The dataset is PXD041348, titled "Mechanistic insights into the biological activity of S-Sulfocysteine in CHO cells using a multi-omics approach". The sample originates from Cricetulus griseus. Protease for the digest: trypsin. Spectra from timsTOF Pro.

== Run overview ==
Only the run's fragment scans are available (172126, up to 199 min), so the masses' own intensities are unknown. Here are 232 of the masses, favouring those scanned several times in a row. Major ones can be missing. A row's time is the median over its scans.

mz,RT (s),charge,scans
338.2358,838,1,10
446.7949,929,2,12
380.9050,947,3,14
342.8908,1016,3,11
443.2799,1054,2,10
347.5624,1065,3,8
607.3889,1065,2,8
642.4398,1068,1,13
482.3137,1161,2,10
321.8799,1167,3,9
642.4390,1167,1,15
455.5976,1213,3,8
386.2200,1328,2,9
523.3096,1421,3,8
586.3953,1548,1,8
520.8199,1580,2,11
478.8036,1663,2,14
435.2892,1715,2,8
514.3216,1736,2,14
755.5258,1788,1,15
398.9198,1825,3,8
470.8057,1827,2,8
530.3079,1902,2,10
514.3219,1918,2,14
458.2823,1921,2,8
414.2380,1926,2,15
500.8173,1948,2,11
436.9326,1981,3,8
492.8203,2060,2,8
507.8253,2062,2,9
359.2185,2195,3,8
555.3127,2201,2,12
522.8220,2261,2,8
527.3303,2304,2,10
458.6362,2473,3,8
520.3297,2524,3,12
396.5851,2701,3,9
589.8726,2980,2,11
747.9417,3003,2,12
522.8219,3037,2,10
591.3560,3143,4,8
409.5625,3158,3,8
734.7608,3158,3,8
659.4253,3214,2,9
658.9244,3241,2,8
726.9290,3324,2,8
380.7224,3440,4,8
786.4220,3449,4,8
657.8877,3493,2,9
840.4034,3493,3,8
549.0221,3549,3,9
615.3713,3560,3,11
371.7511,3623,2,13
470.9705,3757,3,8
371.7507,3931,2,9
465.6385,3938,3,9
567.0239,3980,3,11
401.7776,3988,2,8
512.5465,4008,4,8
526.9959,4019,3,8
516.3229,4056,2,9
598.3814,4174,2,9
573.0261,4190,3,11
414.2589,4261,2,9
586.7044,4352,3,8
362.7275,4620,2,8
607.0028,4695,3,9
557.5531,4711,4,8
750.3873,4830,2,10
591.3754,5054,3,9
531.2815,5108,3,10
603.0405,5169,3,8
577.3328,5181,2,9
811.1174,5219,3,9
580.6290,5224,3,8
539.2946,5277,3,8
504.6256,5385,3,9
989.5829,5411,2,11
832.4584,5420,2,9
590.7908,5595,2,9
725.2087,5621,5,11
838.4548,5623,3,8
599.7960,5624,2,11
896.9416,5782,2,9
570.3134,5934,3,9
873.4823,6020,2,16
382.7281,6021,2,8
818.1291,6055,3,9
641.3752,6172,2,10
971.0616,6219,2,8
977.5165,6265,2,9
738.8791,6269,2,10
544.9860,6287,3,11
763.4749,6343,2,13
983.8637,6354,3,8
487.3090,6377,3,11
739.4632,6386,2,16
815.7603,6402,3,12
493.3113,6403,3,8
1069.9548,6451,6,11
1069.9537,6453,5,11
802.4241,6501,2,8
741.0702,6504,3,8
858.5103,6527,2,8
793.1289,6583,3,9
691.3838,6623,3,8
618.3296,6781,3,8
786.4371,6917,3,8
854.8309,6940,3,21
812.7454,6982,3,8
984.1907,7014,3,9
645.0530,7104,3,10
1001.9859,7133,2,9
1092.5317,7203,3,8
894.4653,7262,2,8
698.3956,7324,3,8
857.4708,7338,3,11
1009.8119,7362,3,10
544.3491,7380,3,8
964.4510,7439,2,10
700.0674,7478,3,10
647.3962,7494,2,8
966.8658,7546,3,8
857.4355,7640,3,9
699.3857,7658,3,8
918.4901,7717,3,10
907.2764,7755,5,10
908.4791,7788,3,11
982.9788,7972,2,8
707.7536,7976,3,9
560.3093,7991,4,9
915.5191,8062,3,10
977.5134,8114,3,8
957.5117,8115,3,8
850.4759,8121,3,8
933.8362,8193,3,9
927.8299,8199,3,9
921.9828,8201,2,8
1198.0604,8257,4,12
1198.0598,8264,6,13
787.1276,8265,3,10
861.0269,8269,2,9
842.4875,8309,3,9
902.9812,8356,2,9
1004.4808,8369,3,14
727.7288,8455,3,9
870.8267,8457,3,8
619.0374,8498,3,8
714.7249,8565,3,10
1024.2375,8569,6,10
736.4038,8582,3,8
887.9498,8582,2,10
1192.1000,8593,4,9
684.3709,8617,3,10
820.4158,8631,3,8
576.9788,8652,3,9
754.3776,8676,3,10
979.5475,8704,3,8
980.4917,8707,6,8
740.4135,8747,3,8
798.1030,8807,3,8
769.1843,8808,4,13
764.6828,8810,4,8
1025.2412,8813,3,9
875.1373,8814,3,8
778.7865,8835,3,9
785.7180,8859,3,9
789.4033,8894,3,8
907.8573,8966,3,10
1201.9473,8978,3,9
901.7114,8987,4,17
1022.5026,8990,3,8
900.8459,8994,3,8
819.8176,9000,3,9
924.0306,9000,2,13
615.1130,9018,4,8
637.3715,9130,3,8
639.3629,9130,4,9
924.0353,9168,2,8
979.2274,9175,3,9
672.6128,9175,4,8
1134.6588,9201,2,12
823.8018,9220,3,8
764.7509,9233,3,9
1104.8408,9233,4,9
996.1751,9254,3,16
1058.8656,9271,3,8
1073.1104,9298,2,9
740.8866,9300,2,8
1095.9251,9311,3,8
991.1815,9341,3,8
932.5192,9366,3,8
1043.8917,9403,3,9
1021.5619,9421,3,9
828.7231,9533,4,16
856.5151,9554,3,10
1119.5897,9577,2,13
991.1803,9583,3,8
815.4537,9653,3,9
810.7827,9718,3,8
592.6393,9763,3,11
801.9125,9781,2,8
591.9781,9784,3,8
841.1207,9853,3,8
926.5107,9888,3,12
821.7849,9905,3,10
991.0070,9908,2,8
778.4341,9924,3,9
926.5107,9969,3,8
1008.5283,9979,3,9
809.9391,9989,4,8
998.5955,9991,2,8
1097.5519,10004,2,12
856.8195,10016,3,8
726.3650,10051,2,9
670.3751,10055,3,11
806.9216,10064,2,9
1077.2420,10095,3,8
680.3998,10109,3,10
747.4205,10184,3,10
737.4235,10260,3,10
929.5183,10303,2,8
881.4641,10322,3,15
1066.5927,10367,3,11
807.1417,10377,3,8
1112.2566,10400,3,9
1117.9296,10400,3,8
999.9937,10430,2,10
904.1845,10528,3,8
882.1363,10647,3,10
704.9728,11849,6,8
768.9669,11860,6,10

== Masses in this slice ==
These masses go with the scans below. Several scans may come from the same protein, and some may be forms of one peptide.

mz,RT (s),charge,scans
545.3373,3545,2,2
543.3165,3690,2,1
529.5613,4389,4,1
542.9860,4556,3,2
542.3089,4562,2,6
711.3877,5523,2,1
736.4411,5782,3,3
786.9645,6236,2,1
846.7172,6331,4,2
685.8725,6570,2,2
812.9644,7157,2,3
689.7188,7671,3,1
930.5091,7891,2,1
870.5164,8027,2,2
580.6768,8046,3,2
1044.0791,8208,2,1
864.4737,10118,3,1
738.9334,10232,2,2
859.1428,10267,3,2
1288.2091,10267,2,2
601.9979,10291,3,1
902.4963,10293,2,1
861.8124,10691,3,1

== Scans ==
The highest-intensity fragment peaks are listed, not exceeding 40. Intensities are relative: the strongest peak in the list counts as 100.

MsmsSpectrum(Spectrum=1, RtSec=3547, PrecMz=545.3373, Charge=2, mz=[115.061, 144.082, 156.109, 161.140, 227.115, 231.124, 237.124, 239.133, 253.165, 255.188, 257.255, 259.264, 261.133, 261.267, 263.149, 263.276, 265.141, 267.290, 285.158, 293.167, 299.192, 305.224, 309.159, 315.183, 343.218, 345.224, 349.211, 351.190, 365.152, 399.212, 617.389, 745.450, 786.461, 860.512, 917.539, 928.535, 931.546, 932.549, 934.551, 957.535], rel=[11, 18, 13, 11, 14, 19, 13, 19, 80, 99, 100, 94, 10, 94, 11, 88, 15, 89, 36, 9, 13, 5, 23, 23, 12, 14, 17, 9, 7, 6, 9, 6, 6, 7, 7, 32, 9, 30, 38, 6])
First choice: [TMTpro]-LQAQGIR, favoured; [TMTpro]-GALAQLGR, outside chance
Protein: Uridine 5'-monophosphate synthase (Umps, G3GSP0), if the peptide is right
Peak assignments for the leading candidate: 345.224 is y3 | 617.389 is b3 | 745.450 is b4

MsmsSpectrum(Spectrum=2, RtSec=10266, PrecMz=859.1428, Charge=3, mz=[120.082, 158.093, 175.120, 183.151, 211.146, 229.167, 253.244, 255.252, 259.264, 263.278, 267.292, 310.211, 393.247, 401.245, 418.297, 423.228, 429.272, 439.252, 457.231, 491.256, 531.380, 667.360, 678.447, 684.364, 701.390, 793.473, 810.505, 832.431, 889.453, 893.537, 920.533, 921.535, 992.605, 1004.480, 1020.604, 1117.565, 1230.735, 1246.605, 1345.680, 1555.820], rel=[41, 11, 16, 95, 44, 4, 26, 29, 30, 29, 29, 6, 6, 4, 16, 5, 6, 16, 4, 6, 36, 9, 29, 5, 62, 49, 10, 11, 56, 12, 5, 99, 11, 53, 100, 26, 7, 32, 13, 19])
First choice: [TMTpro]-LLFDQVPLVEIDGMPLTQSR, secure
Protein: Glutathione S-transferase (H671_4g12947, A0A061I6A0)
Peak assignments: 120.082 is imm. F | 158.093 is y1-NH3 | 175.120 is y1 | 310.211 is VPL internal | 418.297 is b1 | 439.252 is PLVE internal | 457.231 is VEID internal | 491.256 is y4 | 531.380 is b2 | 667.360 is PLVEID internal | 678.447 is b3 | 684.364 is y6-NH3 | 701.390 is y6 | 793.473 is b4 | 832.431 is y7 | 889.453 is y8 | 893.537 is a5 | 921.535 is b5 | 992.605 is a6 | 1004.480 is y9 | 1020.604 is b6 | 1117.565 is y10 | 1230.735 is b8 | 1246.605 is y11 | 1345.680 is y12 | 1555.820 is y14

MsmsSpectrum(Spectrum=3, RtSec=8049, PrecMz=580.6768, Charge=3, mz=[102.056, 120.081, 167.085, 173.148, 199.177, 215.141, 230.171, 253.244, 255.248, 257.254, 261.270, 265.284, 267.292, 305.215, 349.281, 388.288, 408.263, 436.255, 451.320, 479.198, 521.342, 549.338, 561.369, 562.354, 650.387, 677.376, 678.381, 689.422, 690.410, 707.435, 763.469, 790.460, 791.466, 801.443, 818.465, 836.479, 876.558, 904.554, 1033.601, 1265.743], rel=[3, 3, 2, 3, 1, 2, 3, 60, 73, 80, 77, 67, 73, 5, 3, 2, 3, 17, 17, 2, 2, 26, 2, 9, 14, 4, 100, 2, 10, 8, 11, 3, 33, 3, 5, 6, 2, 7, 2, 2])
First choice: [TMTpro]-MLEILEQQK[TMTpro], secure
Protein: Uridine 5'-monophosphate synthase (Umps, G3GSP0)
Peak assignments: 102.056 is imm. E | 305.215 is intact tag | 408.263 is a1 | 436.255 is b1 | 451.320 is y1 | 521.342 is a2 | 549.338 is b2 | 561.369 is y2-H2O | 562.354 is y2-NH3 | 650.387 is a3 | 678.381 is b3 | 689.422 is y3-H2O | 690.410 is y3-NH3 | 707.435 is y3 | 763.469 is a4 | 791.466 is b4 | 818.465 is y4-H2O | 836.479 is y4 | 876.558 is a5 | 904.554 is b5 | 1033.601 is b6

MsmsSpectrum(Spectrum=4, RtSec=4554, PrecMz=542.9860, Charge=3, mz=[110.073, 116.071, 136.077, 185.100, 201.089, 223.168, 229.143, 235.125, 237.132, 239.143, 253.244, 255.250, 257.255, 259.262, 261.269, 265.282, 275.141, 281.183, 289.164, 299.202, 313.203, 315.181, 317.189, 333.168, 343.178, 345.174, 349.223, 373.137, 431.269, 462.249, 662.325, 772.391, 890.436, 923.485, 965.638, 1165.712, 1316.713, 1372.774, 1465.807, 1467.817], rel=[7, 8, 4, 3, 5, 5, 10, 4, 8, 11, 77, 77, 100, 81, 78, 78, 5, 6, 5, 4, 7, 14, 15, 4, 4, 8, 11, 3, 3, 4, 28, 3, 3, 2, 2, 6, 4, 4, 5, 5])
First choice: [TMTpro]-K[TMTpro]IDAEMVGR, probable
Protein: Uridine 5'-monophosphate synthase (Umps, G3GSP0)
Peak assignments: 462.249 is y4 | 662.325 is y6 | 890.436 is y8 | 965.638 is b3 | 1165.712 is b5

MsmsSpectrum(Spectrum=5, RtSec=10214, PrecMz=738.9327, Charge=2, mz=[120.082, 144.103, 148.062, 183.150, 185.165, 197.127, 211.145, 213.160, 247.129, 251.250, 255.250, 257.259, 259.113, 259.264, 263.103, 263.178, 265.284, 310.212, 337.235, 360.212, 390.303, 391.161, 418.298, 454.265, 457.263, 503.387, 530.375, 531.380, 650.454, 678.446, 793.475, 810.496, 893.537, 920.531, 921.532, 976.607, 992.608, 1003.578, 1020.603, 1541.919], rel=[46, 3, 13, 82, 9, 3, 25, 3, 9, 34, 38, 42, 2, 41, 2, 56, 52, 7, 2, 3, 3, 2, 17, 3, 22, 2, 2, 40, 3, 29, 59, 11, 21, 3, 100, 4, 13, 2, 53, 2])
Relative to scan 2, this peptide measures about 1098.56 Da lighter. Recurring here: that scan's b1, b2, b3, b4, b5 and b6. Moved by the same mass: that scan's y12 to 247.129 (y2 here), y14 to 457.263 (y4 here).
First choice: [TMTpro]-LLFDQVPLVE, secure
Protein: Glutathione S-transferase (H671_4g12947, A0A061I6A0)
Peak assignments: 120.082 is imm. F | 148.062 is y1 | 183.150 is PL-CO internal | 185.165 is LV-CO internal | 197.127 is VP internal | 211.145 is PL internal | 213.160 is LV internal | 247.129 is y2 | 263.103 is FD internal | 310.212 is VPL internal | 360.212 is y3 | 390.303 is a1 | 391.161 is FDQ internal | 418.298 is b1 | 457.263 is y4 | 503.387 is a2 | 531.380 is b2 | 650.454 is a3 | 678.446 is b3 | 793.475 is b4 | 893.537 is a5 | 921.532 is b5 | 992.608 is a6 | 1003.578 is b6-NH3 | 1020.603 is b6

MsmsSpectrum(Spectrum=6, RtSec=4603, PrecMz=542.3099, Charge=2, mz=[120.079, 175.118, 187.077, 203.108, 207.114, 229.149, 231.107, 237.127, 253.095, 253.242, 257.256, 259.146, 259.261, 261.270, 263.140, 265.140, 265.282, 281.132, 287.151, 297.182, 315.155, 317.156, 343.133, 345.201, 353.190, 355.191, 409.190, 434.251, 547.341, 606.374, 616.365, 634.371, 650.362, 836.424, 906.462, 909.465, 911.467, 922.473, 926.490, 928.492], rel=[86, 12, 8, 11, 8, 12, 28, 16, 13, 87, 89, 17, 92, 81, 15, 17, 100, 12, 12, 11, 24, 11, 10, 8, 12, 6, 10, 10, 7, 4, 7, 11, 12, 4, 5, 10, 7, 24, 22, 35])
First choice: [TMTpro]-ELSFGAR, probable
Protein: Uridine 5'-monophosphate synthase (Umps, G3GSP0)
Peak assignments: 120.079 is imm. F | 175.118 is y1 | 434.251 is b1 | 547.341 is b2 | 606.374 is a3 | 616.365 is b3-H2O | 634.371 is b3 | 650.362 is y6

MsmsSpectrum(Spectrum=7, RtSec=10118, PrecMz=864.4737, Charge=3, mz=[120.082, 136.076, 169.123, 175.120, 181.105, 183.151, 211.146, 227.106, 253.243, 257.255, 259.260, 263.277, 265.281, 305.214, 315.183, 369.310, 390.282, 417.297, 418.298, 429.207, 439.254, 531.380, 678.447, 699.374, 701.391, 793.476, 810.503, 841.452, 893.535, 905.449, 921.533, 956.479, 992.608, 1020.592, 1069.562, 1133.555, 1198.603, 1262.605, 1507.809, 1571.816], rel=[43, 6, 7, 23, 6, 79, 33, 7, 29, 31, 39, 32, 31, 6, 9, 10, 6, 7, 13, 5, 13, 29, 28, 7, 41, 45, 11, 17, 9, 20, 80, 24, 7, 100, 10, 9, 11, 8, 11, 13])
Against scan 2, the neutral mass is about 15.99 Da heavier. Shared peaks include scan 2's b1, b2, b3, b4, b5, b6, y1 and y6. Moved by the same mass: that scan's y8 to 905.449, y10 to 1133.555, y11 to 1262.605, y14 to 1571.816.
First choice: [TMTpro]-LLFDQVPLVEIDGM[Oxidation]PLTQSR, secure
Protein: Glutathione S-transferase (H671_4g12947, A0A061I6A0)
Peak assignments: 120.082 is imm. F | 175.120 is y1 | 305.214 is intact tag | 418.298 is b1 | 439.254 is PLVE internal | 531.380 is b2 | 678.447 is b3 | 701.391 is y6 | 793.476 is b4 | 841.452 is y8-CH4SO | 893.535 is a5 | 905.449 is y8 | 921.533 is b5 | 956.479 is y9-CH4SO | 992.608 is a6 | 1020.592 is b6 | 1069.562 is y10-CH4SO | 1133.555 is y10 | 1198.603 is y11-CH4SO | 1262.605 is y11 | 1507.809 is y14-CH4SO | 1571.816 is y14

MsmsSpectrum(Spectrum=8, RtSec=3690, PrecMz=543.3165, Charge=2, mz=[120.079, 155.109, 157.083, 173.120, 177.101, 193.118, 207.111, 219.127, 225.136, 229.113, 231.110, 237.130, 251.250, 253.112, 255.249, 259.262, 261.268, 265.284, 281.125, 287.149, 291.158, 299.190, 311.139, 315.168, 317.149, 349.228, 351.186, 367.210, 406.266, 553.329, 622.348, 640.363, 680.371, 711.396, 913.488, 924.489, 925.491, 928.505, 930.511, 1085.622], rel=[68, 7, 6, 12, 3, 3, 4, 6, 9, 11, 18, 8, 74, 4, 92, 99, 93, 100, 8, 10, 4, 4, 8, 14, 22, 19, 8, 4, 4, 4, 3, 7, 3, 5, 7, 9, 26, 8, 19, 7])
First choice: [TMTpro]-TFSATVR, uncertain
Protein: Calcium-regulated heat stable protein 1 (H671_7g18768, A0A061HW36), if the peptide is right
Peak assignments: 120.079 is imm. F | 406.266 is b1 | 553.329 is b2 | 622.348 is b3-H2O | 640.363 is b3 | 680.371 is y6 | 711.396 is b4 | 1085.622 is parent

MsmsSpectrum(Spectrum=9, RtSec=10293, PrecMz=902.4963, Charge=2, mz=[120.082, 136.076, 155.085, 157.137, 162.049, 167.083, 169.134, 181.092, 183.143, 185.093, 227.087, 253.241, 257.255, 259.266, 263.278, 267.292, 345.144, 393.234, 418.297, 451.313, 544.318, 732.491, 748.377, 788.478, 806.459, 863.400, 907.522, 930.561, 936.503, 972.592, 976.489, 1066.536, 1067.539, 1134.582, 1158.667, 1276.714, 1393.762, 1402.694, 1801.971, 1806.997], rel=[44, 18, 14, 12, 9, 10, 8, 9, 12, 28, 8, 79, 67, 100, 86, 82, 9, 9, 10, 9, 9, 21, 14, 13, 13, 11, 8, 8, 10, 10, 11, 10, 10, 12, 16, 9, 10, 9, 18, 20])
First choice: [TMTpro]-ELLQLADALGPSIC[Carbamidomethyl], uncertain; [TMTpro]-PLNPWPEYINTR, outside chance
Protein: Uridine 5'-monophosphate synthase (Umps, G3GSP0), if the peptide is right
Peak assignments for the leading candidate: 788.478 is b4 | 972.592 is b6 | 1158.667 is b8

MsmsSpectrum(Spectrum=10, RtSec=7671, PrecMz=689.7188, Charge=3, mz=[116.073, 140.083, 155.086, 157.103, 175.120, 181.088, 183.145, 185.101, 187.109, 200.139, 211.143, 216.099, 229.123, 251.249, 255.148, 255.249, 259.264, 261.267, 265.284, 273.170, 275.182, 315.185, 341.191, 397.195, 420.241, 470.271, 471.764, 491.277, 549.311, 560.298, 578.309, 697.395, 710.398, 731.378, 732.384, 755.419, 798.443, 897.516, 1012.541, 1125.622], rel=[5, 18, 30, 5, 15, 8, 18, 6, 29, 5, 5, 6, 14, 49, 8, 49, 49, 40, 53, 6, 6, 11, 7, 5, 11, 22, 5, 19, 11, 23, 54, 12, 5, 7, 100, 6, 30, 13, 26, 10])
First choice: [TMTpro]-DASPGPLIDVTNIPTPR, secure
Protein: Exocyst complex component Sec8 (Exoc4, A0A8C2M746)
Peak assignments: 175.120 is y1 | 211.143 is PL internal | 216.099 is TN internal | 255.148 is y2-NH3 | 420.241 is b1 | 470.271 is y4 | 491.277 is b2 | 560.298 is b3-H2O | 578.309 is b3 | 697.395 is y6 | 732.384 is b5 | 798.443 is y7 | 897.516 is y8 | 1012.541 is y9 | 1125.622 is y10

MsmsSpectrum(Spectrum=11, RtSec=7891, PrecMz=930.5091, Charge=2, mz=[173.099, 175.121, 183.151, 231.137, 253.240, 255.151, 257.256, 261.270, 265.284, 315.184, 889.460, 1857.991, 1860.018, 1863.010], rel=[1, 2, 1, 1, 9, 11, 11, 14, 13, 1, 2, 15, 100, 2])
First choice: [TMTpro]-PLVEIDGMPLTQSR, uncertain; [TMTpro]-IMHQRVFGTYFR isolated at M+1, outside chance
Protein: Glutathione S-transferase (H671_4g12947, A0A061I6A0), if the peptide is right
Peak assignments for the leading candidate: 175.121 is y1 | 889.460 is y8 | 1860.018 is parent

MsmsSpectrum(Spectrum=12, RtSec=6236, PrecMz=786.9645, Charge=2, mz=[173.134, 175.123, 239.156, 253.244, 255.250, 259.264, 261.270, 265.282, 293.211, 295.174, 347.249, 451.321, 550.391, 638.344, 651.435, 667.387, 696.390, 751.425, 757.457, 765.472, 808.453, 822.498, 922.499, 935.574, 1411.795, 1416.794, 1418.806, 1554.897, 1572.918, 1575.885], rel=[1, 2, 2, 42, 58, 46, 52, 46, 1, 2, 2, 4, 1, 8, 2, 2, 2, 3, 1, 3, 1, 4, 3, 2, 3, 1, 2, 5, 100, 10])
First choice: [TMTpro]-FADIGNTVK[TMTpro], probable
Protein: Uridine 5'-monophosphate synthase (Umps, G3GSP0)
Peak assignments: 451.321 is y1 | 550.391 is y2 | 638.344 is b3 | 651.435 is y3 | 751.425 is b4 | 765.472 is y4 | 808.453 is b5 | 822.498 is y5 | 922.499 is b6 | 935.574 is y6 | 1572.918 is parent

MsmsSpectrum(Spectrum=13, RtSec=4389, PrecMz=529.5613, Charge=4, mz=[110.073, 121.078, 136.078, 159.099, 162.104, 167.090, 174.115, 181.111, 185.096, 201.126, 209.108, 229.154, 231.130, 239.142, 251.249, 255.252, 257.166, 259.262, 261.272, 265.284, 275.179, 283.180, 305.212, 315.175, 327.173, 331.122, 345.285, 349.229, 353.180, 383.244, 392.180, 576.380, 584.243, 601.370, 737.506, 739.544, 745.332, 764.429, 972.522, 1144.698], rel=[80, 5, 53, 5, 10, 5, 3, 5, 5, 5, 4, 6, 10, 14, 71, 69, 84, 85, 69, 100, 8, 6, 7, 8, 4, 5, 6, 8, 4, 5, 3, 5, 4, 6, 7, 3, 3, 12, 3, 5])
First choice: [TMTpro]-K[TMTpro]PPPDAHYVEVVR, probable
Protein: Glutathione S-transferase (H671_4g12947, A0A061I6A0)
Peak assignments: 110.073 is imm. H | 136.078 is imm. Y | 305.212 is intact tag | 392.180 is YVE internal | 584.243 is PDAHY internal | 601.370 is y5 | 737.506 is b1 | 764.429 is y6 | 972.522 is y8

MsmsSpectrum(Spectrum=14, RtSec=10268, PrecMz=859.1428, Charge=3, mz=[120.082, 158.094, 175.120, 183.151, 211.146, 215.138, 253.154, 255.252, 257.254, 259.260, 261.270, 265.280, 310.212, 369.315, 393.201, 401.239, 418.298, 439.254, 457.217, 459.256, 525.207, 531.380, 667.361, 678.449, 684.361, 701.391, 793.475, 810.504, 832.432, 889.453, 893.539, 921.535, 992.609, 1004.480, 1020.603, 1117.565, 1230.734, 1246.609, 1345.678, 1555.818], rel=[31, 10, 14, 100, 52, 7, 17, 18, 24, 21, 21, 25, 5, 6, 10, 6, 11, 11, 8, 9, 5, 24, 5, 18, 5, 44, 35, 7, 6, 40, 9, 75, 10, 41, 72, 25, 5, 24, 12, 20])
Same precursor as scan 2 and at about the same time. The peaks in common include that scan's y6, y7, y8, y9, y10, y11, y12 and y14.
First choice: [TMTpro]-LLFDQVPLVEIDGMPLTQSR, secure
Protein: Glutathione S-transferase (H671_4g12947, A0A061I6A0)
Peak assignments: 120.082 is imm. F | 158.094 is y1-NH3 | 175.120 is y1 | 215.138 is LT internal | 310.212 is VPL internal | 418.298 is b1 | 439.254 is PLVE internal | 531.380 is b2 | 667.361 is PLVEID internal | 678.449 is b3 | 684.361 is y6-NH3 | 701.391 is y6 | 793.475 is b4 | 832.432 is y7 | 889.453 is y8 | 893.539 is a5 | 921.535 is b5 | 992.609 is a6 | 1004.480 is y9 | 1020.603 is b6 | 1117.565 is y10 | 1230.734 is b8 | 1246.609 is y11 | 1345.678 is y12 | 1555.818 is y14

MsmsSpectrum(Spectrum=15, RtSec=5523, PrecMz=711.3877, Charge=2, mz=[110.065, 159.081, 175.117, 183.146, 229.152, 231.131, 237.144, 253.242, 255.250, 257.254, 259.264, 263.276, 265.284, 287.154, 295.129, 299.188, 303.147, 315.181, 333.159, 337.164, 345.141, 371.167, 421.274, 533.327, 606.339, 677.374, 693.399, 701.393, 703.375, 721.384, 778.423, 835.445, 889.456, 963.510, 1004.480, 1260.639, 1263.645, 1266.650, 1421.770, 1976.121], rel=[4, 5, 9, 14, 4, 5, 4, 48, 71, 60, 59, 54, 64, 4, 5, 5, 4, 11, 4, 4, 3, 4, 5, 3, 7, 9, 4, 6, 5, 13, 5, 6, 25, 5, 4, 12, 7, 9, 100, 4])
Relative to scan 2, this peptide measures about 1153.65 Da lighter. The peaks in common include scan 2's y1, y6, y8 and y9.
First choice: [TMTpro]-IDGMPLTQSR, favoured
Protein: Glutathione S-transferase (H671_4g12947, A0A061I6A0), if the peptide is right
Peak assignments: 175.117 is y1 | 533.327 is b2 | 701.393 is y6 | 703.375 is b4-H2O | 721.384 is b4 | 889.456 is y8 | 1004.480 is y9 | 1421.770 is parent

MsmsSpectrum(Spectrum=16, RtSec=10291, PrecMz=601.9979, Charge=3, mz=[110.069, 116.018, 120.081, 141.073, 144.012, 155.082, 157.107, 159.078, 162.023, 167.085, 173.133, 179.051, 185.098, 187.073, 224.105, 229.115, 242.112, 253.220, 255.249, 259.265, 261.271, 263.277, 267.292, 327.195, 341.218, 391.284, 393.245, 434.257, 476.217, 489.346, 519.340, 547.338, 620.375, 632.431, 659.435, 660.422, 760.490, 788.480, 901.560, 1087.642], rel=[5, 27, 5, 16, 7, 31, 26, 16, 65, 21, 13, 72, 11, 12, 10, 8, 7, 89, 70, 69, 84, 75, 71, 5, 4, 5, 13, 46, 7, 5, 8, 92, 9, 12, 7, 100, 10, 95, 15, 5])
First choice: [TMTpro]-ELLQLADALGPSIC[Carbamidomethyl], secure
Protein: Uridine 5'-monophosphate synthase (Umps, G3GSP0)
Peak assignments: 179.051 is y1 | 242.112 is GPS internal | 434.257 is b1 | 476.217 is y4 | 519.340 is a2 | 547.338 is b2 | 632.431 is a3 | 660.422 is b3 | 760.490 is a4 | 788.480 is b4 | 901.560 is b5 | 1087.642 is b7

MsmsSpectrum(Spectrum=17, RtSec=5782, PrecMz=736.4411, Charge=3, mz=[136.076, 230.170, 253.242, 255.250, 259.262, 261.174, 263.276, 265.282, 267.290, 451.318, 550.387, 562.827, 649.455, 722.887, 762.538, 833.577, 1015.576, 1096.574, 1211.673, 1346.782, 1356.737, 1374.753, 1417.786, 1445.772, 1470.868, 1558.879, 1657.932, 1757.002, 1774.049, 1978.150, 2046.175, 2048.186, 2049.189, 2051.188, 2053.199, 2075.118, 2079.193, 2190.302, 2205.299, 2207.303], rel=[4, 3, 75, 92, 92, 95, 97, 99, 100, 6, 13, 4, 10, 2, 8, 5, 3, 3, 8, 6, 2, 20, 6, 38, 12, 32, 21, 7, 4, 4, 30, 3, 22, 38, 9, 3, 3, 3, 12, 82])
First choice: [TMTpro]-EK[TMTpro]EESYALVVK[TMTpro], secure
Protein: Glutathione S-transferase (H671_4g12947, A0A061I6A0)
Peak assignments: 136.076 is imm. Y | 451.318 is y1 | 550.387 is y2 | 562.827 is b4²⁺ | 649.455 is y3 | 762.538 is y4 | 833.577 is y5 | 1211.673 is b5 | 1356.737 is b6-H2O | 1374.753 is b6 | 1417.786 is a7 | 1445.772 is b7 | 1657.932 is b9 | 1757.002 is b10 | 1774.049 is y10 | 2207.303 is parent

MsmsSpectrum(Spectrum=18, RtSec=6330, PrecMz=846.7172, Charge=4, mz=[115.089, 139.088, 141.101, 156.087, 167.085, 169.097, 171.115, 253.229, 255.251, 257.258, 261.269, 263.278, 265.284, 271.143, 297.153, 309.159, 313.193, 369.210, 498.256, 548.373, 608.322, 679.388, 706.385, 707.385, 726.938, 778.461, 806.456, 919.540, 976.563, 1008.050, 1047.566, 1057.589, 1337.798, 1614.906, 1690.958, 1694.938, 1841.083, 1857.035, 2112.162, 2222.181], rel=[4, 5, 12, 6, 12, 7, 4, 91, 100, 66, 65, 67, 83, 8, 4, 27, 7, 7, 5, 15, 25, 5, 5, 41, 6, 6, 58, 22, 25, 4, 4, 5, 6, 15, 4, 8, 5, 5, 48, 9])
First choice: [TMTpro]-SSEVVLGPAQPSALEYNDQNK[TMTpro]PK[TMTpro], secure
Protein: AHNAK nucleoprotein (Ahnak, A0A8C2LTR9)
Peak assignments: 297.153 is PAQ internal | 369.210 is PSAL internal | 498.256 is PSALE internal | 548.373 is y2 | 608.322 is b3 | 707.385 is b4 | 778.461 is a5 | 806.456 is b5 | 919.540 is b6 | 976.563 is b7 | 1008.050 is y12²⁺ | 1047.566 is y13-H2O²⁺ | 1337.798 is y6 | 1614.906 is y8 | 1857.035 is y10 | 2112.162 is y13 | 2222.181 is y14-H2O

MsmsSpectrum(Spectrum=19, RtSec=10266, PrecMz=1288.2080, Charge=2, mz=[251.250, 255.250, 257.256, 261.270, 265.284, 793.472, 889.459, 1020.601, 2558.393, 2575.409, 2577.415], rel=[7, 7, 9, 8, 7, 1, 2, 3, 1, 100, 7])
The same neutral mass as scan 2, in a different charge state and at about the same time. Shared peaks include that scan's b4, b6 and y8.
First choice: [TMTpro]-LLFDQVPLVEIDGMPLTQSR, uncertain
Protein: Glutathione S-transferase (H671_4g12947, A0A061I6A0), if the peptide is right
Peak assignments: 793.472 is b4 | 889.459 is y8 | 1020.601 is b6 | 2575.409 is parent

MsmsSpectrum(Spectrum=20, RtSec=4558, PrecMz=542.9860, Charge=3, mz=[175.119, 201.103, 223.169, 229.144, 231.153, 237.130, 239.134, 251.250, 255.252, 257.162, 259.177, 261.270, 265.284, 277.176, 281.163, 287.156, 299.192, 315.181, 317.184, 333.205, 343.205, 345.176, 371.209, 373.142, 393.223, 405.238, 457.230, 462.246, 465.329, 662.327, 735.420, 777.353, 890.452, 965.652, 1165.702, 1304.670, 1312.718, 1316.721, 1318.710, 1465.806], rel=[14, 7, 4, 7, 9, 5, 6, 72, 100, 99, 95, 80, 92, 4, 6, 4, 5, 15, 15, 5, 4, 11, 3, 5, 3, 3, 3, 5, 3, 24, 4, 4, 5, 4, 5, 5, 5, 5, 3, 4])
Same precursor as scan 4 and at about the same time. Recurring here: scan 4's b5, y4 and y6.
First choice: [TMTpro]-K[TMTpro]IDAEMVGR, probable
Protein: Uridine 5'-monophosphate synthase (Umps, G3GSP0)
Peak assignments: 175.119 is y1 | 462.246 is y4 | 662.327 is y6 | 777.353 is y7 | 1165.702 is b5

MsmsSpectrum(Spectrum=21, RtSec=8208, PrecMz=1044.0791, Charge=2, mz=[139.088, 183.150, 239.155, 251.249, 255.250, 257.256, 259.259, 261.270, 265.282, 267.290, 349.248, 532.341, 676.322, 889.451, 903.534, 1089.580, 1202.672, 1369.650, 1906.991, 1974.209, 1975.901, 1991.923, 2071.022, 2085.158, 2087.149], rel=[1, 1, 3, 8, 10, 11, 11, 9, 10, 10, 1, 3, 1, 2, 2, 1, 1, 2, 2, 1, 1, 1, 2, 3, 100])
First choice: [TMTpro]-QVPLVEIDGMPLTQSR, uncertain
Protein: Glutathione S-transferase (H671_4g12947, A0A061I6A0), if the peptide is right
Peak assignments: 532.341 is b2 | 889.451 is y8 | 2087.149 is parent

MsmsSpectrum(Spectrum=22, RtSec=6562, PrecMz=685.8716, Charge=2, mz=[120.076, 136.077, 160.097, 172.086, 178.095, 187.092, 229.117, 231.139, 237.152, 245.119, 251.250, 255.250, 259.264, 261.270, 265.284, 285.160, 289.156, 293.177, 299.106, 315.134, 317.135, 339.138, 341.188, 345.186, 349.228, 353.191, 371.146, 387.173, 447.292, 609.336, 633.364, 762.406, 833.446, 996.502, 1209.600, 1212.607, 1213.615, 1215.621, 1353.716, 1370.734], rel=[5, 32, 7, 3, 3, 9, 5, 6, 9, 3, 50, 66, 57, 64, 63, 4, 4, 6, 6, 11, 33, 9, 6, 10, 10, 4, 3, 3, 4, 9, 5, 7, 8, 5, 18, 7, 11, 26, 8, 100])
First choice: [TMTpro]-AAWEAYLSR, probable
Protein: Uridine 5'-monophosphate synthase (Umps, G3GSP0)
Peak assignments: 136.077 is imm. Y | 447.292 is b2 | 609.336 is y5 | 633.364 is b3 | 762.406 is b4 | 833.446 is b5 | 996.502 is b6 | 1370.734 is parent

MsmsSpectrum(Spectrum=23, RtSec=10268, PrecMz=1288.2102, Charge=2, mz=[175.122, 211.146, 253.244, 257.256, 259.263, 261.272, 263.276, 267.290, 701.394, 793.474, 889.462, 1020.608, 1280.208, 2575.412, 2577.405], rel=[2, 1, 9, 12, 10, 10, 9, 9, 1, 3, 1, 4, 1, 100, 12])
Same neutral mass as scan 2, in a different charge state and at about the same time. Recurring here: that scan's b4, b6, y1, y6 and y8.
First choice: [TMTpro]-LLFDQVPLVEIDGMPLTQSR, probable
Protein: Glutathione S-transferase (H671_4g12947, A0A061I6A0)
Peak assignments: 175.122 is y1 | 701.394 is y6 | 793.474 is b4 | 889.462 is y8 | 1020.608 is b6 | 2575.412 is parent

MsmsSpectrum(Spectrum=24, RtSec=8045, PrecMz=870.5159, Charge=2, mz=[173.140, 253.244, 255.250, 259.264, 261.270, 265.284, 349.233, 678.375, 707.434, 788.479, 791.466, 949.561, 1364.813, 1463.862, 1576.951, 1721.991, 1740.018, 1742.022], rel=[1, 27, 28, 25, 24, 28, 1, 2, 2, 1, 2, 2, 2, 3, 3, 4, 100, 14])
Same neutral mass as scan 3, at another charge and at about the same time. Recurring here: that scan's b3, b4 and y3.
First choice: [TMTpro]-MLEILEQQK[TMTpro], probable
Protein: Uridine 5'-monophosphate synthase (Umps, G3GSP0)
Peak assignments: 678.375 is b3 | 707.434 is y3 | 791.466 is b4 | 949.561 is y5 | 1740.018 is parent

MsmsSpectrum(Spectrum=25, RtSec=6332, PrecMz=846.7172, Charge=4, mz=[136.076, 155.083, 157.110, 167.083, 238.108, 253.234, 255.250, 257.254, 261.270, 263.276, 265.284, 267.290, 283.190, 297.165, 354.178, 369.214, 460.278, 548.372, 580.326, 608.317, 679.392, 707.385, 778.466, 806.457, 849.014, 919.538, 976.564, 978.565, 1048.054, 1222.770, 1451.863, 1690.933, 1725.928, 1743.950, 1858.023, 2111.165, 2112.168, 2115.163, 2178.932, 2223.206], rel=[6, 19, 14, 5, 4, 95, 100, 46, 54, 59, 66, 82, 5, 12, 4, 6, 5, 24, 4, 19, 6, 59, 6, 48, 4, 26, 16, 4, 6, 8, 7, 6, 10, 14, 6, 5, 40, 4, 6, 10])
The same precursor as scan 18 and at about the same time. Recurring here: scan 18's b3, b4, b5, b6, b7, y2 and y13.
First choice: [TMTpro]-SSEVVLGPAQPSALEYNDQNK[TMTpro]PK[TMTpro], probable
Protein: AHNAK nucleoprotein (Ahnak, A0A8C2LTR9)
Peak assignments: 136.076 is imm. Y | 354.178 is GPAQ internal | 369.214 is PSAL internal | 548.372 is y2 | 580.326 is a3 | 608.317 is b3 | 679.392 is a4 | 707.385 is b4 | 778.466 is a5 | 806.457 is b5 | 919.538 is b6 | 976.564 is b7 | 1048.054 is y13-NH3²⁺ | 1222.770 is y5 | 1451.863 is y7 | 1725.928 is y9-H2O | 1743.950 is y9 | 2112.168 is y13 | 2223.206 is y14-NH3

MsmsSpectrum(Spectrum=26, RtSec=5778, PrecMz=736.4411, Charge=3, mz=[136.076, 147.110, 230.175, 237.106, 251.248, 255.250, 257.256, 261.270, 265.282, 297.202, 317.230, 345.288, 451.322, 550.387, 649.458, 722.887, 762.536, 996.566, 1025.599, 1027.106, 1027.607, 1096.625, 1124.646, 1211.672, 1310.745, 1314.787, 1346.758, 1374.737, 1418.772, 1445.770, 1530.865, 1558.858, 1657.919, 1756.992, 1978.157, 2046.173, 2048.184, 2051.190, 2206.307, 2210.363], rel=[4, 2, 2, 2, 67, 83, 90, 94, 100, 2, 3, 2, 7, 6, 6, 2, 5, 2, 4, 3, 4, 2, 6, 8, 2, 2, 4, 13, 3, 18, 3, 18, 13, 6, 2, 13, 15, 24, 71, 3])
The same precursor as scan 17 and at about the same time. Recurring here: that scan's b6, b7, b9, b10, y1, y2, y3 and y4.
First choice: [TMTpro]-EK[TMTpro]EESYALVVK[TMTpro], secure
Protein: Glutathione S-transferase (H671_4g12947, A0A061I6A0)
Peak assignments: 136.076 is imm. Y | 451.322 is y1 | 550.387 is y2 | 649.458 is y3 | 762.536 is y4 | 1124.646 is b4 | 1211.672 is b5 | 1374.737 is b6 | 1445.770 is b7 | 1530.865 is a8 | 1558.858 is b8 | 1657.919 is b9 | 1756.992 is b10

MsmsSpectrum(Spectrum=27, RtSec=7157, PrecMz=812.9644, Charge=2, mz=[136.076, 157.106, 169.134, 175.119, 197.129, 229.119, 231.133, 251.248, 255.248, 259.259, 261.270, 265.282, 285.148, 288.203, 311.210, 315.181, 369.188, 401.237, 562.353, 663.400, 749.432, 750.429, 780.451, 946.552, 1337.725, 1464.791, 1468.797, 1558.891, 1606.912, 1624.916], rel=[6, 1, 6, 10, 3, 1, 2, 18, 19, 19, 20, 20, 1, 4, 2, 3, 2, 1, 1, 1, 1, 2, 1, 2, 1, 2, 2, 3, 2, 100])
First choice: [TMTpro]-SGLTSPVYIDLR, probable
Protein: Uridine 5'-monophosphate synthase (Umps, G3GSP0)
Peak assignments: 136.076 is imm. Y | 175.119 is y1 | 288.203 is y2 | 562.353 is b3 | 663.400 is b4 | 750.429 is b5 | 946.552 is b7 | 1337.725 is b10 | 1624.916 is parent

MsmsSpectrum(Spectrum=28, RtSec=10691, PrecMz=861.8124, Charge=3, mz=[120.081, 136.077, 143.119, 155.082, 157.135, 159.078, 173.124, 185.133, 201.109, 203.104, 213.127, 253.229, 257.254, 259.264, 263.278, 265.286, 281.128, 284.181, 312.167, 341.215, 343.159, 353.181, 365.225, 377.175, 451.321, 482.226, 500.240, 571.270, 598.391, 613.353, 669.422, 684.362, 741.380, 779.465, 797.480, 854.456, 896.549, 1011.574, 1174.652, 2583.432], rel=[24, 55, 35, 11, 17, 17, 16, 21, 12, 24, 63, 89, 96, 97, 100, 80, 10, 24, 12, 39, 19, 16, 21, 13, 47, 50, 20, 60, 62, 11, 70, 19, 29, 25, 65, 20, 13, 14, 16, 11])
First choice: [Acetyl]-AVASEALGLLVTELYDVQAFK[TMTpro], secure
Protein: Uridine 5'-monophosphate synthase (Umps, G3GSP0)
Peak assignments: 120.081 is imm. F | 136.077 is imm. Y | 159.078 is AS internal | 213.127 is b2 | 343.159 is DVQ internal | 353.181 is b4-H2O | 451.321 is y1 | 482.226 is b5-H2O | 500.240 is b5 | 571.270 is b6 | 598.391 is y2 | 669.422 is y3 | 684.362 is b7 | 741.380 is b8 | 797.480 is y4 | 854.456 is b9 | 896.549 is y5 | 1011.574 is y6 | 1174.652 is y7 | 2583.432 is parent

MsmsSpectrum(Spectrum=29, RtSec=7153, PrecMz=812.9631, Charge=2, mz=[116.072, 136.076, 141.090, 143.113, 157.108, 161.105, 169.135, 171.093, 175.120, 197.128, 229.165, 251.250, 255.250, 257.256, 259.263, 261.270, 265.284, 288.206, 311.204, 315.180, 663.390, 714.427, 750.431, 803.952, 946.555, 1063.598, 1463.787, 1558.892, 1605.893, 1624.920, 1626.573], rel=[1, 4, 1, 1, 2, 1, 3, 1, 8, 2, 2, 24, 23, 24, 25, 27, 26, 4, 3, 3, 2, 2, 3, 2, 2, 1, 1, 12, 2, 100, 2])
The same precursor as scan 27 and at about the same time. Shared peaks include that scan's b4, b5, b7, y1 and y2.
First choice: [TMTpro]-SGLTSPVYIDLR, probable
Protein: Uridine 5'-monophosphate synthase (Umps, G3GSP0)
Peak assignments: 136.076 is imm. Y | 157.108 is y1-H2O | 175.120 is y1 | 288.206 is y2 | 663.390 is b4 | 750.431 is b5 | 803.952 is parent-H2O²⁺ | 946.555 is b7 | 1063.598 is y9 | 1624.920 is parent

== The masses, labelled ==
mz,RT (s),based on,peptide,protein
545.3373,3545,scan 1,[TMTpro]-LQAQGIR (uncertain),"Umps, if the peptide is right"
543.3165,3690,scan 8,[TMTpro]-TFSATVR (only a guess),"Calcium-regulated heat stable protein 1 (A0A061HW36), if the peptide is right"
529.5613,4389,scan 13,[TMTpro]-K[TMTpro]PPPDAHYVEVVR,Glutathione S-transferase (A0A061I6A0)
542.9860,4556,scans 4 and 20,[TMTpro]-K[TMTpro]IDAEMVGR,Umps
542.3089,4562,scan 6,[TMTpro]-ELSFGAR,Umps
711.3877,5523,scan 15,[TMTpro]-IDGMPLTQSR (uncertain),"Glutathione S-transferase (A0A061I6A0), if the peptide is right"
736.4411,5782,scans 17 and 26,[TMTpro]-EK[TMTpro]EESYALVVK[TMTpro],Glutathione S-transferase (A0A061I6A0)
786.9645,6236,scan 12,[TMTpro]-FADIGNTVK[TMTpro],Umps
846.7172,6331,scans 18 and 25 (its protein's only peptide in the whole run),[TMTpro]-SSEVVLGPAQPSALEYNDQNK[TMTpro]PK[TMTpro],Ahnak (rests on one peptide)
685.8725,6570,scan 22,[TMTpro]-AAWEAYLSR,Umps
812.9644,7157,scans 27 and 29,[TMTpro]-SGLTSPVYIDLR,Umps
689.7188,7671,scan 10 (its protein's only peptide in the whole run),[TMTpro]-DASPGPLIDVTNIPTPR,Exoc4 (rests on one peptide)
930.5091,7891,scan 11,[TMTpro]-PLVEIDGMPLTQSR (uncertain),"Glutathione S-transferase (A0A061I6A0), if the peptide is right"
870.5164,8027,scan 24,[TMTpro]-MLEILEQQK[TMTpro],Umps
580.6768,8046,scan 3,[TMTpro]-MLEILEQQK[TMTpro],Umps
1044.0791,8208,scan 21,[TMTpro]-QVPLVEIDGMPLTQSR (uncertain),"Glutathione S-transferase (A0A061I6A0), if the peptide is right"
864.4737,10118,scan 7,[TMTpro]-LLFDQVPLVEIDGM[Oxidation]PLTQSR,Glutathione S-transferase (A0A061I6A0)
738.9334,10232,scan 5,[TMTpro]-LLFDQVPLVE,Glutathione S-transferase (A0A061I6A0)
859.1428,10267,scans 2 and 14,[TMTpro]-LLFDQVPLVEIDGMPLTQSR,Glutathione S-transferase (A0A061I6A0)
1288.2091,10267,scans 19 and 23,[TMTpro]-LLFDQVPLVEIDGMPLTQSR,Glutathione S-transferase (A0A061I6A0)
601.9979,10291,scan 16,[TMTpro]-ELLQLADALGPSIC[Carbamidomethyl],Umps
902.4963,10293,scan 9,[TMTpro]-ELLQLADALGPSIC[Carbamidomethyl] (only a guess),"Umps, if the peptide is right"
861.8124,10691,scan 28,[Acetyl]-AVASEALGLLVTELYDVQAFK[TMTpro],Umps

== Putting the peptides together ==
- Scans 2, 5, 7, 13, 14, 17, 23 and 26: 4 peptides of Glutathione S-transferase (H671_4g12947, A0A061I6A0). These scans cover residues 63-82, 129-139 and 218-230 of its 235 residues. Scans 11, 15, 19 and 21 may belong here too.
- Scans 3, 4, 6, 12, 16, 20, 22, 24, 27, 28 and 29: 8 peptides of Uridine 5'-monophosphate synthase (Umps, G3GSP0). These scans cover residues 2-22, 30-41, 179-196, 224-230, 265-278, 315-323 and 469-477 of its 480 residues. Scans 1 and 9 may belong here too.